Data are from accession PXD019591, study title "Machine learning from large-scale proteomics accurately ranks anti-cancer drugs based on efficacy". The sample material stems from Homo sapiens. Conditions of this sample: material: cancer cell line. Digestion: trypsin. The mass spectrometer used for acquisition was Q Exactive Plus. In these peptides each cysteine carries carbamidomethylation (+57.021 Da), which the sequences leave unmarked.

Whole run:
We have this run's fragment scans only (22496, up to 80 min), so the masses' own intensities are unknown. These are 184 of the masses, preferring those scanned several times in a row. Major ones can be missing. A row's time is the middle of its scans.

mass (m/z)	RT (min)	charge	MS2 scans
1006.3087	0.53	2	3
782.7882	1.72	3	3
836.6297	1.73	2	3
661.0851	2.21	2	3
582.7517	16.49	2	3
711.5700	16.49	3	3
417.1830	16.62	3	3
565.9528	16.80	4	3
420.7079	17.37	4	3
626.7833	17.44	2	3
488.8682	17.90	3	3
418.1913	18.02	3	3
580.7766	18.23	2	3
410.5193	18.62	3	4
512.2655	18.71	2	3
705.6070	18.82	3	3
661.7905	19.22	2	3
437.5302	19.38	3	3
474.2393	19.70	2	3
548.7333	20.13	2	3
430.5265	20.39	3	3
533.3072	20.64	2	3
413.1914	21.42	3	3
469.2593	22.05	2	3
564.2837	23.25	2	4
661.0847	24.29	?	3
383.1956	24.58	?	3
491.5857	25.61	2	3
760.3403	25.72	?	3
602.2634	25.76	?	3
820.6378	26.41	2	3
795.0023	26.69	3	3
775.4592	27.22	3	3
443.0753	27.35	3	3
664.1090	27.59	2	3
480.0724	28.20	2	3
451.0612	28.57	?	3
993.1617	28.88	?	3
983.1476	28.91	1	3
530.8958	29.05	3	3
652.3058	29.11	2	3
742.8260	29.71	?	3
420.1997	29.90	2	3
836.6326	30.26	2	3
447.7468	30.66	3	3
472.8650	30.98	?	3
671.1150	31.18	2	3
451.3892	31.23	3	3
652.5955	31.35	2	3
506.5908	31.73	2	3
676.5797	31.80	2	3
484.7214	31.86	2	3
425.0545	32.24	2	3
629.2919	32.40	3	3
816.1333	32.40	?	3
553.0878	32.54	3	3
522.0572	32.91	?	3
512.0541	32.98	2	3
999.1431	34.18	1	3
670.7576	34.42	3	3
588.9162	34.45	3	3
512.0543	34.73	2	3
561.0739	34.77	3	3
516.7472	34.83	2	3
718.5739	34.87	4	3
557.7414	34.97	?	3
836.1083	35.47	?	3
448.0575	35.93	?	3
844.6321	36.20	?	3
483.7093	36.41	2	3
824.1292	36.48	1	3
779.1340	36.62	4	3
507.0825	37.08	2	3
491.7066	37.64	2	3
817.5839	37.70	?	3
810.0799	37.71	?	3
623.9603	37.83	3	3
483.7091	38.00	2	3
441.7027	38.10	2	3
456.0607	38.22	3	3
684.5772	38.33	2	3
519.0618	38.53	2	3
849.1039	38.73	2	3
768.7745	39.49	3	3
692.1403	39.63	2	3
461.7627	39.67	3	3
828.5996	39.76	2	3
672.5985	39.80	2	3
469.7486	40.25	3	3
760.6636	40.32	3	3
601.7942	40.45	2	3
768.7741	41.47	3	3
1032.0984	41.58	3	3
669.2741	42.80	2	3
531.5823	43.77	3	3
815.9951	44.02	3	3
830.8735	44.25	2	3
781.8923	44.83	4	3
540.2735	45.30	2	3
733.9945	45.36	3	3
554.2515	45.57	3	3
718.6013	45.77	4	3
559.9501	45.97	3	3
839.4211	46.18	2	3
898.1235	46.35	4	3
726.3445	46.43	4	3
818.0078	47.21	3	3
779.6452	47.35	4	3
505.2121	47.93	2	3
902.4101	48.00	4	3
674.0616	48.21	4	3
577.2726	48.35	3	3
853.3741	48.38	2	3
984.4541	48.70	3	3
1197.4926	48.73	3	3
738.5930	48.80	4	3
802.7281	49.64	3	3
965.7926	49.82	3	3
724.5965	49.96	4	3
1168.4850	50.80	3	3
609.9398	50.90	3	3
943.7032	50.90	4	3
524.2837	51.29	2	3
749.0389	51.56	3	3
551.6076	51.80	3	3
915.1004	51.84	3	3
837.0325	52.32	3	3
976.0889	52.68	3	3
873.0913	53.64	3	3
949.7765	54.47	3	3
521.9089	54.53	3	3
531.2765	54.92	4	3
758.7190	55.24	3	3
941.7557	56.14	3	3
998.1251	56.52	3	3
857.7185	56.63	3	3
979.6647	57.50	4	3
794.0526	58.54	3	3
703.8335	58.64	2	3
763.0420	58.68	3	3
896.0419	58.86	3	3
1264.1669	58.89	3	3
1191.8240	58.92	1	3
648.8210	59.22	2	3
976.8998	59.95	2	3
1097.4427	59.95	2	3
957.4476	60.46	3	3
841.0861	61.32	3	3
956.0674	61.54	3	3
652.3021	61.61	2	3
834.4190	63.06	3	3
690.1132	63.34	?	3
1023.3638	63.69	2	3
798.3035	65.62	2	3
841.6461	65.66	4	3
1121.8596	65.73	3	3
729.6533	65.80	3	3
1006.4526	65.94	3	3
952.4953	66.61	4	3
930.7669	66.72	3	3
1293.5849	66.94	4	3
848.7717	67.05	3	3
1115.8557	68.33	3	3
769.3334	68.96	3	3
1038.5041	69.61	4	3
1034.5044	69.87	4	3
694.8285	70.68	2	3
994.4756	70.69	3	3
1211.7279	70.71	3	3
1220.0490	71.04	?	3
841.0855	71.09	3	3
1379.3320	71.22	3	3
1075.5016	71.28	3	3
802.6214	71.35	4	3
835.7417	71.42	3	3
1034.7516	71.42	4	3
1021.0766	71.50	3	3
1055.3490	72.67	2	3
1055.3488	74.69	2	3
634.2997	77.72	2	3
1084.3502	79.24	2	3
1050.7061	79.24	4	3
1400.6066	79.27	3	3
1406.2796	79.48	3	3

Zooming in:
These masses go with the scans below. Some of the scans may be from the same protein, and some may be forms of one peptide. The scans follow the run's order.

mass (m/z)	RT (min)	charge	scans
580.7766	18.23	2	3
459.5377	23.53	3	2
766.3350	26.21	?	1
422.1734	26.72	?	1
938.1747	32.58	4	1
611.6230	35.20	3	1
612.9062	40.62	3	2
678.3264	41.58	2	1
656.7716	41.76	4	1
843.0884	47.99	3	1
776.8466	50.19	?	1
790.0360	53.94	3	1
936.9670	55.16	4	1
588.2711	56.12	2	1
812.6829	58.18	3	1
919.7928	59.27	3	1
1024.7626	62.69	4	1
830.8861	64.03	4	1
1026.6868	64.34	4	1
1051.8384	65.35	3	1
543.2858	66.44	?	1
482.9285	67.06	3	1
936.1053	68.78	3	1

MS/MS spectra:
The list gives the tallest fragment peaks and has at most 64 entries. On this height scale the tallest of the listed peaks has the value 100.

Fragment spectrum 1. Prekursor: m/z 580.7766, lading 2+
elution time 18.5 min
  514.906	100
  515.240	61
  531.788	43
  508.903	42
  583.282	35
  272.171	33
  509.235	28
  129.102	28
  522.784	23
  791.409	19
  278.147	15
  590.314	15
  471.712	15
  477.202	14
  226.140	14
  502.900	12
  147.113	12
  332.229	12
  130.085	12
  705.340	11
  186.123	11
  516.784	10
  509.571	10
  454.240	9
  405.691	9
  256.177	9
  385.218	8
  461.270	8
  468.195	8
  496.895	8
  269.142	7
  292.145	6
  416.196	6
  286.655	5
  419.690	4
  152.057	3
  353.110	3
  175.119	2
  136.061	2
Matches: no confident match

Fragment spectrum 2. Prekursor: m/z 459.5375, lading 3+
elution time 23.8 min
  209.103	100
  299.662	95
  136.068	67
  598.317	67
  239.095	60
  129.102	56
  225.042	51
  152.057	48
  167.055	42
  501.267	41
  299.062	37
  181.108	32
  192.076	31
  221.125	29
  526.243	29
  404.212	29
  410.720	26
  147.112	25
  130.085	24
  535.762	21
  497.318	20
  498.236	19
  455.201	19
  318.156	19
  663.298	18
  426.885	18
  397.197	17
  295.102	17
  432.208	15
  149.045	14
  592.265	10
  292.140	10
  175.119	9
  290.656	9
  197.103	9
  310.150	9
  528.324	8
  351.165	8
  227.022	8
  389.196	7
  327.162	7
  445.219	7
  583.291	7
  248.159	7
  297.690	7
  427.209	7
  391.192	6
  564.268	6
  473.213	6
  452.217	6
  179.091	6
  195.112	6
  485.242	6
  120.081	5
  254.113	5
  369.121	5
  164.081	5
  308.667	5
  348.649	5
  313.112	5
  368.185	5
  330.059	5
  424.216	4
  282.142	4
Matches:
1. AHTFSHPPS[+79.9663]STK 45%
2. AHTFSHPPSS[+79.9663]TK 45%
3. AHTFSHPPSST[+79.9663]K 5%
Localization is not certain.
Marked peaks (top candidate): y1 (147.112), y2 (248.159), y6^2+ (348.649), b2 (209.103), b3 (310.150), y1-H2O (129.102), y1-NH3 (130.085), y4-H3PO4 (404.212), y5-H3PO4 (501.267), y6-H3PO4 (598.317), y6-H3PO4^2+ (299.662), y9-H3PO4^2+ (485.242), y10-H3PO4^2+ (535.762), b3-H2O (292.140), b5-H2O (526.243), b6-H2O (663.298), a2 (181.108), int(PP) (195.112), int(HTFS) (473.213), imm. F (120.081)

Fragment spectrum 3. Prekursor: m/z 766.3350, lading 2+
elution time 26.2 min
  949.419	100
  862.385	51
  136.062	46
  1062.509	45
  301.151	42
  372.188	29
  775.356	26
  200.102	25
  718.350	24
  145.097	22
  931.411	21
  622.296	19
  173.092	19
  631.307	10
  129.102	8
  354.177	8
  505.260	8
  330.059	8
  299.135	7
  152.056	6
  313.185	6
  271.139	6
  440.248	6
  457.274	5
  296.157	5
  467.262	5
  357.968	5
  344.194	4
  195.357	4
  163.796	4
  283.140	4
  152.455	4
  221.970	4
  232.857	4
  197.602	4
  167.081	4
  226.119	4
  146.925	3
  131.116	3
Matches:
1. TAQALSSGSGS[+79.9663]QETK 55%
2. TAQALSSGS[+79.9663]GSQETK 30%
3. TAQALSSGSGSQET[+79.9663]K 10%
Localization is not certain.
Marked peaks (top candidate): y4 (505.260), b2 (173.092), b3 (301.151), b4 (372.188), y1-H2O (129.102), y6-H3PO4 (631.307), y7-H3PO4 (718.350), y8-H3PO4 (775.356), y9-H3PO4 (862.385), y10-H3PO4 (949.419), y11-H3PO4 (1062.509), b3-H2O (283.140), b4-H2O (354.177), b5-H2O (467.262), a2 (145.097), a4 (344.194), int(AQ) (200.102), int(AQA) (271.139), int(QAL) (313.185)

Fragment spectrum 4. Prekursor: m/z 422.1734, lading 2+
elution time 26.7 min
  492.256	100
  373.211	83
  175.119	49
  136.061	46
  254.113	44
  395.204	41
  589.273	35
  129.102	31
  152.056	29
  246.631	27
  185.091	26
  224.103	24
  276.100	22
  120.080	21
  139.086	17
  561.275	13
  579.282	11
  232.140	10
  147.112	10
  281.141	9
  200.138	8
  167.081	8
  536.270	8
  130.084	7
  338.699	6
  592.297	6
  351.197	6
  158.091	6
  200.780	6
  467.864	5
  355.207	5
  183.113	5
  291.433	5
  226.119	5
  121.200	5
Matches:
1. SPS[+79.9663]PYGR 90%
2. S[+79.9663]PSPYGR 10%
Localization is not certain.
Marked peaks (top candidate): y1 (175.119), y2 (232.140), y3 (395.204), y4 (492.256), y4^2+ (246.631), b2 (185.091), y1-NH3 (158.091), y5-H3PO4 (561.275), y5-H3PO4^2+ (281.141), b2-H2O (167.081), b3-H3PO4 (254.113)

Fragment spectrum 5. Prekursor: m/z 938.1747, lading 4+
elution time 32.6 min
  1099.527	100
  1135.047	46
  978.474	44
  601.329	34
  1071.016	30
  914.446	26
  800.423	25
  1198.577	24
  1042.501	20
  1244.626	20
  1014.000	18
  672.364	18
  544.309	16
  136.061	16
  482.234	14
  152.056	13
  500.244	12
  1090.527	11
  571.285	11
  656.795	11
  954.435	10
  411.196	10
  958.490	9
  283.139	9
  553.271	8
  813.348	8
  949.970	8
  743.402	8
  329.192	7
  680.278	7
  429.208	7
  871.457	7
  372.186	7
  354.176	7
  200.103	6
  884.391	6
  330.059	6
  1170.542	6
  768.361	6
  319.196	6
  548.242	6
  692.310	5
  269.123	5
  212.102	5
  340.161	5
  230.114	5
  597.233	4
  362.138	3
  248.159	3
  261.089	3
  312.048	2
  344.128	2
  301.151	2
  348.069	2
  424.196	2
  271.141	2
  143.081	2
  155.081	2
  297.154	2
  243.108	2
Matches: no confident match

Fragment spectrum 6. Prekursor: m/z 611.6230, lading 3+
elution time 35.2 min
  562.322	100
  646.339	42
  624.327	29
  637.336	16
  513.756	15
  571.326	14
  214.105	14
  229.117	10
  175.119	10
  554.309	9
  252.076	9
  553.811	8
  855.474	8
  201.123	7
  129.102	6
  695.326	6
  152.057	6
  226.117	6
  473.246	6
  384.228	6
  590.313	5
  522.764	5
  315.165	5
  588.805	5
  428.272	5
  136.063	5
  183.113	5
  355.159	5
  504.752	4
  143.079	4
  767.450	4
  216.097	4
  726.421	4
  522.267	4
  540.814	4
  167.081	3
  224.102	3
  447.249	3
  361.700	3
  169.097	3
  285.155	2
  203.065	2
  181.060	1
Matches:
1. LDSQPQETS[+79.9663]PELPRR 80%
2. LDSQPQET[+79.9663]SPELPRR 10%
Localization is not certain.
Marked peaks (top candidate): y1 (175.119), y3 (428.272), y6 (767.450), y6^2+ (384.228), y11^2+ (695.326), b2 (229.117), y11-H3PO4^2+ (646.339), a2 (201.123), int(PQE) (355.159)

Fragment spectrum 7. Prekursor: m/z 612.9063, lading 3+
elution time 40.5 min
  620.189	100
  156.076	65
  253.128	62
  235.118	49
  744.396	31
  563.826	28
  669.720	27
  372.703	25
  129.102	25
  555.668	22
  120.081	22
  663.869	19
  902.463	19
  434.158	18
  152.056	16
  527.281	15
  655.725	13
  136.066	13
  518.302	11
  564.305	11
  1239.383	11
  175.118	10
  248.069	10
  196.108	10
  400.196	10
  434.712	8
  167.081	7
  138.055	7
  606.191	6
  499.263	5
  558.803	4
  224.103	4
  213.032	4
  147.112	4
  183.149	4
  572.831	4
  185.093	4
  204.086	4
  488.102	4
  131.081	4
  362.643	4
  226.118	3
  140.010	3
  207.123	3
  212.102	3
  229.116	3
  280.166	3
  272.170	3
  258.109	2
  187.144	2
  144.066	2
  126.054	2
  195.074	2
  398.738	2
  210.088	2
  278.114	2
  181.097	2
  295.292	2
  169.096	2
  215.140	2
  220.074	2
Matches:
1. SCTHEHDY[+79.9663]EVVFPH 95%
Marked peaks: y1 (156.076), y2 (253.128), y3 (400.196), y4 (499.263), b2 (248.069), b7^2+ (434.158), b8^2+ (555.668), b9 (1239.383), b9^2+ (620.189), b10^2+ (669.720), y2-H2O (235.118), a2 (220.074), int(EV) (229.116), int(DY[+79.9663]E) (488.102), imm. F (120.081)

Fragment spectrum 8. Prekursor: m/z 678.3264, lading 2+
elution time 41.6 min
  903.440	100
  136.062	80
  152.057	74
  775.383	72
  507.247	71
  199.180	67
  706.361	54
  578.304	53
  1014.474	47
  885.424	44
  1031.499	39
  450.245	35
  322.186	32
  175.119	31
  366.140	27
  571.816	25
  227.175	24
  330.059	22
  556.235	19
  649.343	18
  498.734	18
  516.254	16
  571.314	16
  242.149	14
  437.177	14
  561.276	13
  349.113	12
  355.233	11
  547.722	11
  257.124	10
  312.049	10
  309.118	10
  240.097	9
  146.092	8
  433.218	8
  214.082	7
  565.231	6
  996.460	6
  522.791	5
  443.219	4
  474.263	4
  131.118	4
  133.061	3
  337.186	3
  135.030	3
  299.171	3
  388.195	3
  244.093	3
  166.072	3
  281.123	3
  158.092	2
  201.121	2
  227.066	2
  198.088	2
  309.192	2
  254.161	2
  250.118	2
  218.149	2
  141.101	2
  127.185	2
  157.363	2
Matches:
1. LLQQS[+79.9663]GAQQFR 99%
Marked peaks: y1 (175.119), y2 (322.186), y3 (450.245), y4 (578.304), y5 (649.343), y6 (706.361), b2 (227.175), b3 (355.233), y1-NH3 (158.092), y3-NH3 (433.218), y4-NH3 (561.276), y7-H3PO4 (775.383), y7-H3PO4^2+ (388.195), y8-H3PO4 (903.440), y9-H3PO4 (1031.499), y9-H3PO4^2+ (516.254), y9-H2O^2+ (556.235), a2 (199.180), int(LQ) (242.149), int(QQ) (257.124)

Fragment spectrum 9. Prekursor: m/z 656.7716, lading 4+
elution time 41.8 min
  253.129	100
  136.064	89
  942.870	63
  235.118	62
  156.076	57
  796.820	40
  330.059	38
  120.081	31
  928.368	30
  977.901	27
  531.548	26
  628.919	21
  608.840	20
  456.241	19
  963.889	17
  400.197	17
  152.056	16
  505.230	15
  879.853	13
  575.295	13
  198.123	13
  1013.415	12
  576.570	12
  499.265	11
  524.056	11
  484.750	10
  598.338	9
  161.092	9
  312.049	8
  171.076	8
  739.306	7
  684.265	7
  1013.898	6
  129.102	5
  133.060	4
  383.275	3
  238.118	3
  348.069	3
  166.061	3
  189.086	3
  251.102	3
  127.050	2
Matches:
1. TSVSRPCS[+79.9663]CTHEHDYEVVFPH 20%
2. TSVS[+79.9663]RPCSCTHEHDYEVVFPH 20%
3. TS[+79.9663]VSRPCSCTHEHDYEVVFPH 15%
4. TSVSRPCSCTHEHDY[+79.9663]EVVFPH 10%
5. something else 35%
Localization is not certain.
Marked peaks (top candidate): y1 (156.076), y2 (253.129), y3 (400.197), y4 (499.265), y5 (598.338), b2 (189.086), y2-H2O (235.118), b2-H2O (171.076), a2 (161.092), imm. F (120.081)

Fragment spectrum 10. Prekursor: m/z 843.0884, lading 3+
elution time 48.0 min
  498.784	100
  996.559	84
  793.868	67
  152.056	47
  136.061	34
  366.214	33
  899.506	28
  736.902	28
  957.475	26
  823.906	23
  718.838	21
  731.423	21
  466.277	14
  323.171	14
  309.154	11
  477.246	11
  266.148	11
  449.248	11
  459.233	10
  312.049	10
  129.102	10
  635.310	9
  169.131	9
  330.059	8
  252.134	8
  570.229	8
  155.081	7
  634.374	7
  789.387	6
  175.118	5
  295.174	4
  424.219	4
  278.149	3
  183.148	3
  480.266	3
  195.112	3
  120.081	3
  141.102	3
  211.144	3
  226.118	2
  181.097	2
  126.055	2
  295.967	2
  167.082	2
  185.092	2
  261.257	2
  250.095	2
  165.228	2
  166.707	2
Matches:
1. IS[+79.9663]PSGPGGPGPAPGPGPAPPAPPAPPPR 70%
2. ISPS[+79.9663]GPGGPGPAPGPGPAPPAPPAPPPR 20%
Localization is not certain.
Marked peaks (top candidate): y1 (175.118), y4 (466.277), y7 (731.423), y7^2+ (366.214), y9 (899.506), y10 (996.559), y10^2+ (498.784), y16^2+ (736.902), y4-NH3 (449.248), b5-H3PO4 (424.219), b8-H3PO4 (635.310), b10-H3PO4 (789.387), b12-H3PO4 (957.475), int(GP) (155.081), int(PS-H2O) (167.082), int(PS) (185.092), int(PP) (195.112), int(GPA) (226.118), int(PGP) (252.134), int(PAP) (266.148), int(PGGP) (309.154), int(PGPA) (323.171), int(PGPAPG) (477.246)

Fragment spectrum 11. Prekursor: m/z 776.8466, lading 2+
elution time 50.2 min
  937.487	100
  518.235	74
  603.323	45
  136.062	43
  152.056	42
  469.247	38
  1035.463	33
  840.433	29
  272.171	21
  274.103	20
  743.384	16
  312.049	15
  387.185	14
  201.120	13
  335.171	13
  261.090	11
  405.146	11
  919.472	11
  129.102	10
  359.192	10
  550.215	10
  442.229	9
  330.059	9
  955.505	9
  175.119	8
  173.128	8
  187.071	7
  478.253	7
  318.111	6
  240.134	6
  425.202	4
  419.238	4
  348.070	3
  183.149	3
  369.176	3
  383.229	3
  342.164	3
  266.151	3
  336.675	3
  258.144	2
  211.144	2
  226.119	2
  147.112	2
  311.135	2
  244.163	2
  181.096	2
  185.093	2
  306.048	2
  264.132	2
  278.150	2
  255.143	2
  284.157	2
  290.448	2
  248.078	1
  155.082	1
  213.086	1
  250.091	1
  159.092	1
Matches:
1. LSGEMPPAS[+79.9663]PSFPR 99%
Marked peaks: y1 (175.119), y2 (272.171), y3 (419.238), y5 (603.323), y9 (1035.463), b2 (201.120), b3 (258.144), b4 (387.185), y2-NH3 (255.143), y7-H3PO4 (743.384), y8-H3PO4 (840.433), y9-H3PO4 (937.487), y9-H3PO4^2+ (469.247), b3-H2O (240.134), b4-H2O (369.176), a2 (173.128), a4 (359.192), int(PS) (185.093), int(GE) (187.071), int(EM) (261.090), int(PPA) (266.151), int(SGE) (274.103), int(GEM) (318.111), int(SGEM) (405.146)

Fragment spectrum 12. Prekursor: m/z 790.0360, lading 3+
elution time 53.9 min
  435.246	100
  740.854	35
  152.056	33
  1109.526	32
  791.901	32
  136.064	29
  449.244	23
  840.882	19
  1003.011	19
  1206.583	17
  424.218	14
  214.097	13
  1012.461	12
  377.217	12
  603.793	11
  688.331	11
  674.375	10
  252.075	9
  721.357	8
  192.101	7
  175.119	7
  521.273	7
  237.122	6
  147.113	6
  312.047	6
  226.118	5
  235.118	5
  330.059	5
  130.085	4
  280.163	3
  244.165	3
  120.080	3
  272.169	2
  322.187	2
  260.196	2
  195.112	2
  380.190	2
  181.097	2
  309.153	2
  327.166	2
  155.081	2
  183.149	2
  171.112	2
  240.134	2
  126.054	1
Matches:
1. YTPPTQPPIS[+79.9663]PPYQEACTLK 90%
Marked peaks: y1 (147.113), y2 (260.196), y4 (521.273), y6 (721.357), y8 (1012.461), y9 (1109.526), y10 (1206.583), y10^2+ (603.793), y14^2+ (840.882), b6 (688.331), y1-NH3 (130.085), y14-H3PO4^2+ (791.901), a2 (237.122), int(PTQ-H2O) (309.153), int(PTQ) (327.166), int(PPTQ) (424.218)

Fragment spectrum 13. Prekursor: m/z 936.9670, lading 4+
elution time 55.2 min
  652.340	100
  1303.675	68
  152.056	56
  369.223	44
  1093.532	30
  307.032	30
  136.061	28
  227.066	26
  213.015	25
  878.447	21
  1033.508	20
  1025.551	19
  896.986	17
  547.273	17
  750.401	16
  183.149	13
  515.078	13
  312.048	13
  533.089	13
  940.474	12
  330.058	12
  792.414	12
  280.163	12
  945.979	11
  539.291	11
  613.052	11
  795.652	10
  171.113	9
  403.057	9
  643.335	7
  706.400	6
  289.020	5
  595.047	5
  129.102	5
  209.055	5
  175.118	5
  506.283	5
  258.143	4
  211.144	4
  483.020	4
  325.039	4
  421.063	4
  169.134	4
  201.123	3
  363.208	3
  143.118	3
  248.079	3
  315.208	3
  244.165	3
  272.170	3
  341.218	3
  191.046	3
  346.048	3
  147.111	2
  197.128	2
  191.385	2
Matches:
1. VASPLS[+79.9663]PTS[+79.9663]LTHTSRPPAALTPVPLSQGDLSHPPR 15%
2. VASPLS[+79.9663]PTSLTHTS[+79.9663]RPPAALTPVPLSQGDLSHPPR 10%
3. VASPLS[+79.9663]PTSLTHTSRPPAALT[+79.9663]PVPLSQGDLSHPPR 10%
4. VASPLS[+79.9663]PTSLT[+79.9663]HTSRPPAALTPVPLSQGDLSHPPR 10%
5. something else 55%
Localization is not certain.
Marked peaks (top candidate): y1 (175.118), y2 (272.170), y3 (369.223), y4 (506.283), y6 (706.400), y8 (878.447), y10 (1093.532), y10^2+ (547.273), y12 (1303.675), y12^2+ (652.340), y14^2+ (750.401), y20^2+ (1025.551), b2 (171.113), b3 (258.143), y12-H2O^2+ (643.335), y15-NH3^2+ (792.414), a2 (143.118), int(PV-CO) (169.134), int(PL-CO) (183.149), int(PV) (197.128), int(LS) (201.123), int(PL) (211.144)

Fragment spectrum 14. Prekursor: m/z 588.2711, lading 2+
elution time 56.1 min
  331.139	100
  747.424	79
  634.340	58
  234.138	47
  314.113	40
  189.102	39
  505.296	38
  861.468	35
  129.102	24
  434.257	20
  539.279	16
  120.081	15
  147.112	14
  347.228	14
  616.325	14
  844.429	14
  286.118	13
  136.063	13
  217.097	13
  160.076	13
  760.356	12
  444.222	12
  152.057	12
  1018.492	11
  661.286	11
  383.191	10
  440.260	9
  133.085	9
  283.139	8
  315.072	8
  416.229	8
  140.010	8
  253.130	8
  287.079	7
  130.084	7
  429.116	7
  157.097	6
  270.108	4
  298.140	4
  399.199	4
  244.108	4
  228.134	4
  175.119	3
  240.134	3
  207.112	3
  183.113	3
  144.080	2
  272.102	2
Matches:
1. S[+79.9663]FNLEASLSK 99%
Marked peaks: y1 (147.112), y3 (347.228), y4 (434.257), y5 (505.296), y6 (634.340), y7 (747.424), y8 (861.468), b2 (315.072), b3 (429.116), y1-H2O (129.102), y1-NH3 (130.084), y6-H2O (616.325), b2-H3PO4 (217.097), b3-H3PO4 (331.139), b4-H3PO4 (444.222), a1 (140.010), a2 (287.079), precursor-H3PO4^2+ (539.279), int(NL) (228.134), imm. F (120.081)

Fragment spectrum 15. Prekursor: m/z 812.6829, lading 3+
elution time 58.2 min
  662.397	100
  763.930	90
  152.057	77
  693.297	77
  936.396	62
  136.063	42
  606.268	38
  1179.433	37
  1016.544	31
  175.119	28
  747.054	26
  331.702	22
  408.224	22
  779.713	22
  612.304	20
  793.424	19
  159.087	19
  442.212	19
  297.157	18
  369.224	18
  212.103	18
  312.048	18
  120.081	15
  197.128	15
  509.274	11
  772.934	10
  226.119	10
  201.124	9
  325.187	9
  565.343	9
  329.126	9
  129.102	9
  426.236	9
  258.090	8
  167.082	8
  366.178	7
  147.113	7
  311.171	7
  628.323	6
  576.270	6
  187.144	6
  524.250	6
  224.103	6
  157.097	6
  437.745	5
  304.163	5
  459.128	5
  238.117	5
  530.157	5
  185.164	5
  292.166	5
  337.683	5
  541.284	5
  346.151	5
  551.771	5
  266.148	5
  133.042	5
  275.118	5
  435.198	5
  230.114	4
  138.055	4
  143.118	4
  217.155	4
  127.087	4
Matches:
1. LTESPCALVASQY[+79.9663]GWSGNMER 85%
2. something else 15%
Marked peaks: y1 (175.119), y2 (304.163), y3 (435.198), y5 (606.268), y6 (693.297), y8 (936.396), y9 (1179.433), b2-H2O (197.128), a2 (187.144), int(PCA) (329.126), int(PCAL) (442.212), int(SQY[+79.9663]) (459.128), int(PCALV) (541.284), imm. C(cam) (133.042)

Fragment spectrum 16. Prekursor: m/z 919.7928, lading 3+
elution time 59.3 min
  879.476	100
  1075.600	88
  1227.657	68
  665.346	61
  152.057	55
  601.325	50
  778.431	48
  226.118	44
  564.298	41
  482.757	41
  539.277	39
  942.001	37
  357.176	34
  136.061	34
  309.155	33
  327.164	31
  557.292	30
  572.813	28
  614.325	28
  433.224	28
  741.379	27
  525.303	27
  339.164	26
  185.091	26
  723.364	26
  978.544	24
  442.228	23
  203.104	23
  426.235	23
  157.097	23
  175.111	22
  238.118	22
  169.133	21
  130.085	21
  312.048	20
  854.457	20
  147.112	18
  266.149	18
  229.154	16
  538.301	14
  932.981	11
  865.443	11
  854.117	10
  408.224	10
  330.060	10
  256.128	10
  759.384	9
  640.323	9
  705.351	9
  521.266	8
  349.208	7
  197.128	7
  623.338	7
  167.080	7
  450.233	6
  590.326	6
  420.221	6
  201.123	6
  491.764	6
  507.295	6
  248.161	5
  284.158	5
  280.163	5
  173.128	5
Matches:
1. TTPSATSLPQTVVMTS[+79.9663]PVTLTSQTTK 95%
Marked peaks: y1 (147.112), y2 (248.161), y3 (349.208), y3^2+ (175.111), y5 (564.298), y6 (665.346), y7 (778.431), y8 (879.476), y9 (978.544), y10 (1075.600), y10^2+ (538.301), b2 (203.104), b8 (759.384), y1-NH3 (130.085), y11-H3PO4^2+ (572.813), y12-H3PO4^2+ (623.338), b2-H2O (185.091), b8-H2O (741.379), int(PSA-H2O) (238.118), int(PSA) (256.128), int(PQT-H2O) (309.155), int(PQT) (327.164), int(TPSA) (357.176), int(SLPQ) (426.235), int(PQTVV) (525.303), int(PSATSL) (557.292)

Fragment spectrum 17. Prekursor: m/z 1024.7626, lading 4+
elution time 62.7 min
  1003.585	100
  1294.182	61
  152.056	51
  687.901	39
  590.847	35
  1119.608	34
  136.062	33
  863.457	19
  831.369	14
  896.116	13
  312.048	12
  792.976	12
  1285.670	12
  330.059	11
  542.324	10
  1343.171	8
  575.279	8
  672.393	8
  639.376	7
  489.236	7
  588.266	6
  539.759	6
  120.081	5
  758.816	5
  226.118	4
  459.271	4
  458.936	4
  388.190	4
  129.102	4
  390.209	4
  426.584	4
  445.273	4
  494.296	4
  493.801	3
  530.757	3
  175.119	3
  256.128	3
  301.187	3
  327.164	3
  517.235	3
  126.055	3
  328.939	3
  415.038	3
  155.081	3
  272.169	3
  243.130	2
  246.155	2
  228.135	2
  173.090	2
Matches: no reliable match

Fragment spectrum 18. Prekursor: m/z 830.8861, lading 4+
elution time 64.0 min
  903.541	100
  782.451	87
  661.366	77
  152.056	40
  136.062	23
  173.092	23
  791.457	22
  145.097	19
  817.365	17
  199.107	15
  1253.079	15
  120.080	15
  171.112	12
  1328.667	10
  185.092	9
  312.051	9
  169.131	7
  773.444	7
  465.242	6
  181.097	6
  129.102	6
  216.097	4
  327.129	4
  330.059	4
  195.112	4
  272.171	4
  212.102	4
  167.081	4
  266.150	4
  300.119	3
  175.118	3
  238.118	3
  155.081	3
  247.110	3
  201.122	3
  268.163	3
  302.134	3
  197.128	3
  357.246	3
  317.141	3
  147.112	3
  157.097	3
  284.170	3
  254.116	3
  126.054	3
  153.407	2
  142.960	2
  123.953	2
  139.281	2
Matches:
1. TAESQTPTPSATSFFSGKS[+79.9663]PVTTLLECMHK 25%
2. TAESQTPTPSATS[+79.9663]FFSGKSPVTTLLECMHK 10%
3. TAESQTPTPSATSFFS[+79.9663]GKSPVTTLLECMHK 5%
4. TAESQTPTPS[+79.9663]ATSFFSGKSPVTTLLECMHK 5%
5. something else 55%
Localization is not certain.
Marked peaks (top candidate): y1 (147.112), y2 (284.170), y6 (817.365), y11 (1328.667), y22^2+ (1253.079), b2 (173.092), b3 (302.134), y1-H2O (129.102), b2-H2O (155.081), a2 (145.097), imm. F (120.080)

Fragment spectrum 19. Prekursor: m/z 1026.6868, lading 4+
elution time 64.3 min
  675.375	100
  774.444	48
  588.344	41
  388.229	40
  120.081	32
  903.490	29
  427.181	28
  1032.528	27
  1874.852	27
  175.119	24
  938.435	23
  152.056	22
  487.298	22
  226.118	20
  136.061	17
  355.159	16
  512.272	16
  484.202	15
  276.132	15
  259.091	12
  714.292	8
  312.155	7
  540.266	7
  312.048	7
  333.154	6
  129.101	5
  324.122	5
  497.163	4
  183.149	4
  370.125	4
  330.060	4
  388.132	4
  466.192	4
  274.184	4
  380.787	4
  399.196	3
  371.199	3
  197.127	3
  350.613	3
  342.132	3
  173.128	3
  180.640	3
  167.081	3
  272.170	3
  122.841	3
Matches:
1. ENDSSEEVDVFQGSS[+79.9663]PVDDIPQEETEEEEVSTVNVR 35%
2. ENDS[+79.9663]SEEVDVFQGSSPVDDIPQEETEEEEVSTVNVR 25%
3. ENDSS[+79.9663]EEVDVFQGSSPVDDIPQEETEEEEVSTVNVR 20%
4. ENDSSEEVDVFQGS[+79.9663]SPVDDIPQEETEEEEVSTVNVR 10%
Localization is not certain.
Marked peaks (top candidate): y1 (175.119), y2 (274.184), y3 (388.229), y4 (487.298), y5 (588.344), y6 (675.375), y7 (774.444), y8 (903.490), y9 (1032.528), y16 (1874.852), y3-NH3 (371.199), int(PV) (197.127), int(PQ) (226.118), int(EE) (259.091), int(FQ) (276.132), int(PVD) (312.155), int(FQG) (333.154), int(PQE) (355.159), int(EEE-H2O) (370.125), int(EEE) (388.132), int(PVDD) (427.181), int(PQEE) (484.202), int(PVDDI) (540.266), int(PQEETE) (714.292), imm. F (120.081)

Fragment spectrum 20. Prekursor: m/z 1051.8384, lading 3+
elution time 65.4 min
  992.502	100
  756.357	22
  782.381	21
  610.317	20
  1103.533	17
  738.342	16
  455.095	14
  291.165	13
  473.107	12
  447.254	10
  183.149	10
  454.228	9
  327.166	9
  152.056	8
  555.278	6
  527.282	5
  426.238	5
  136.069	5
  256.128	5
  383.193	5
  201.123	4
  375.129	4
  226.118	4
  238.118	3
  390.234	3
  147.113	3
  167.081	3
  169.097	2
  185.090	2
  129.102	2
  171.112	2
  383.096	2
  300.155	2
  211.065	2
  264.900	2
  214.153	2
Matches:
1. SNT[+79.9663]PTSSVPSAAVTPLNESLQPLGDYGVGSK 50%
2. S[+79.9663]NTPTSSVPSAAVTPLNESLQPLGDYGVGSK 15%
3. SNTPTSSVPSAAVT[+79.9663]PLNESLQPLGDYGVGSK 5%
4. SNTPTSS[+79.9663]VPSAAVTPLNESLQPLGDYGVGSK 5%
5. something else 25%
Localization is not certain.
Marked peaks (top candidate): y1 (147.113), y3 (291.165), y4 (390.234), y5 (447.254), y6 (610.317), y10 (992.502), b3 (383.096), y1-H2O (129.102), y11-NH3 (1103.533), b8-H3PO4 (756.357), int(PS-H2O) (167.081), int(AV) (171.112), int(PS) (185.090), int(VT) (201.123), int(QP) (226.118), int(PSA-H2O) (238.118), int(PSA) (256.128), int(PSAA) (327.166), int(PLGD) (383.193), int(PLNE) (454.228), int(PSAAVT) (527.282)

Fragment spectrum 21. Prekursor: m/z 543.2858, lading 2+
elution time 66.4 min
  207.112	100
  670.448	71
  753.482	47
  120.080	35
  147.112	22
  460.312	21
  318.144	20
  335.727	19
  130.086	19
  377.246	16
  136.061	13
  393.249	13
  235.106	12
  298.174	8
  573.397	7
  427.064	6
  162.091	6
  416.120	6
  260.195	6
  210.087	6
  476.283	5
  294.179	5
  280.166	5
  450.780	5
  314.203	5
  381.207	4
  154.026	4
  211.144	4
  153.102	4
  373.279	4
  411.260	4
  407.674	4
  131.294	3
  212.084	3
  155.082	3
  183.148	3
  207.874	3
Matches:
1. SFT[+79.9663]PLSILK 99%
Marked peaks: y1 (147.112), y2 (260.195), y3 (373.279), y4 (460.312), y5 (573.397), y6 (670.448), y6^2+ (335.727), b2 (235.106), b3 (416.120), y1-NH3 (130.086), y7-H3PO4 (753.482), y7-H3PO4^2+ (377.246), y8-H3PO4^2+ (450.780), b3-H3PO4 (318.144), a2 (207.112), int(PL-CO) (183.148), int(PL) (211.144), int(PLS-H2O) (280.166), int(PLS) (298.174), int(LSI) (314.203), int(PLSI) (411.260), imm. F (120.080)

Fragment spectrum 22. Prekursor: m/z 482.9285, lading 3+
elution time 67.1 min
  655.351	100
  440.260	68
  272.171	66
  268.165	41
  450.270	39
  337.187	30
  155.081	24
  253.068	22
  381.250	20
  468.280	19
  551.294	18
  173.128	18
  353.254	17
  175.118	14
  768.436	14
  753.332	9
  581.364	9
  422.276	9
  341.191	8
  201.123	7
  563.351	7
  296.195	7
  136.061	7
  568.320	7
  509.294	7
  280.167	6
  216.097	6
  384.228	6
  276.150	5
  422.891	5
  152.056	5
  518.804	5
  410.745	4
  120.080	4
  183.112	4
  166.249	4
Matches:
1. LSLPGLLSQVS[+79.9663]PR 99%
Marked peaks: y1 (175.118), y2 (272.171), y6 (753.332), b2 (201.123), b5 (468.280), b6 (581.364), y3-H3PO4 (341.191), y4-H3PO4 (440.260), y5-H3PO4 (568.320), y6-H3PO4 (655.351), y7-H3PO4 (768.436), b2-H2O (183.112), b3-H2O (296.195), b6-H2O (563.351), a2 (173.128), precursor-H3PO4^3+ (450.270), int(PG) (155.081), int(SQ) (216.097), int(LPG) (268.165), int(LPGL) (381.250)

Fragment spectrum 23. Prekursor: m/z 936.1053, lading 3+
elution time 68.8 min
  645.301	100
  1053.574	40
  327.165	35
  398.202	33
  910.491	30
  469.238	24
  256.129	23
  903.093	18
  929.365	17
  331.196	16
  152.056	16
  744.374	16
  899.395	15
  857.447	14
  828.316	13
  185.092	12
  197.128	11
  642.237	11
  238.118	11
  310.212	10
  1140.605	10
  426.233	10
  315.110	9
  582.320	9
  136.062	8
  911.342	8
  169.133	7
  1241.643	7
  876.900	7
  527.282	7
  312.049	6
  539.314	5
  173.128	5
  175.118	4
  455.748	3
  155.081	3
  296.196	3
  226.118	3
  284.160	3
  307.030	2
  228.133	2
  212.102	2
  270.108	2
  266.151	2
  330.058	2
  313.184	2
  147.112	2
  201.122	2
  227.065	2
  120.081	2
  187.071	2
Matches:
1. ADT[+79.9663]QDEWTPGTAVLTSPVLVPGCPSK 55%
2. ADTQDEWT[+79.9663]PGTAVLTSPVLVPGCPSK 35%
3. ADTQDEWTPGT[+79.9663]AVLTSPVLVPGCPSK 5%
Localization is not certain.
Marked peaks (top candidate): y1 (147.112), y3 (331.196), y6 (645.301), y7 (744.374), y8 (857.447), y10 (1053.574), y10^2+ (527.282), y11 (1140.605), y12 (1241.643), b2 (187.071), y3-H2O (313.184), b3-H3PO4 (270.108), b6-H3PO4 (642.237), b7-H3PO4 (828.316), b8-H3PO4 (929.365), int(PG) (155.081), int(PV-CO) (169.133), int(SP) (185.092), int(PV) (197.128), int(TPG-H2O) (238.118), int(TPG) (256.129), int(SPV-H2O) (266.151), int(SPV) (284.160), int(PVL) (310.212), int(PGC) (315.110), int(PGTA) (327.165), int(PGTAV) (426.233), int(PGTAVL) (539.314)

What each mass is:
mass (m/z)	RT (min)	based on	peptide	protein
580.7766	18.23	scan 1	unassigned	-
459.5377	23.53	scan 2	AHTFSHPPS[+79.9663]STK (site uncertain)	TBC1D4
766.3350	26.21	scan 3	TAQALSSGSGS[+79.9663]QETK (site uncertain)	OXSR1
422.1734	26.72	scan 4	SPS[+79.9663]PYGR (site uncertain)	CDK12
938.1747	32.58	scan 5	unassigned	-
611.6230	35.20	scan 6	LDSQPQETS[+79.9663]PELPRR (site uncertain)	TRAFD1
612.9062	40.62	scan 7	SCTHEHDY[+79.9663]EVVFPH	GCSAML
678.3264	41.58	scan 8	LLQQS[+79.9663]GAQQFR	FYTTD1
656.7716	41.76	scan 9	TSVSRPCS[+79.9663]CTHEHDYEVVFPH (only a guess)	GCSAML, if the peptide is right
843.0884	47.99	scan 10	IS[+79.9663]PSGPGGPGPAPGPGPAPPAPPAPPPR (site uncertain)	SHANK3
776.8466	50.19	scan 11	LSGEMPPAS[+79.9663]PSFPR	L3MBTL3
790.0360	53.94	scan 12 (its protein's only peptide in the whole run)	YTPPTQPPIS[+79.9663]PPYQEACTLK	FTSJ1 (rests on one peptide)
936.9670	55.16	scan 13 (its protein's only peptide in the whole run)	VASPLS[+79.9663]PTS[+79.9663]LTHTSRPPAALTPVPLSQGDLSHPPR (only a guess)	PHF23, if the peptide is right (rests on one peptide)
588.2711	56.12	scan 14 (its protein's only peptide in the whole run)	S[+79.9663]FNLEASLSK	VPS8 (rests on one peptide)
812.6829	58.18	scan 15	LTESPCALVASQY[+79.9663]GWSGNMER	HSP90B1
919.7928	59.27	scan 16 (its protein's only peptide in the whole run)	TTPSATSLPQTVVMTS[+79.9663]PVTLTSQTTK	ATF1 (rests on one peptide)
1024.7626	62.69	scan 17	unassigned	-
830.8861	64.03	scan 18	TAESQTPTPSATSFFSGKS[+79.9663]PVTTLLECMHK (only a guess)	ADAR, if the peptide is right
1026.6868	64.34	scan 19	ENDSSEEVDVFQGSS[+79.9663]PVDDIPQEETEEEEVSTVNVR (site uncertain)	PDS5B
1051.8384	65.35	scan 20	SNT[+79.9663]PTSSVPSAAVTPLNESLQPLGDYGVGSK (uncertain)	MAPK8IP3, if the peptide is right
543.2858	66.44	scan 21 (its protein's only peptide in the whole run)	SFT[+79.9663]PLSILK	CSRNP1 (rests on one peptide)
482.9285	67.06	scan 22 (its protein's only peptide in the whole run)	LSLPGLLSQVS[+79.9663]PR	ALS2 (rests on one peptide)
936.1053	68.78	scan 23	ADT[+79.9663]QDEWTPGTAVLTSPVLVPGCPSK (site uncertain)	MBD1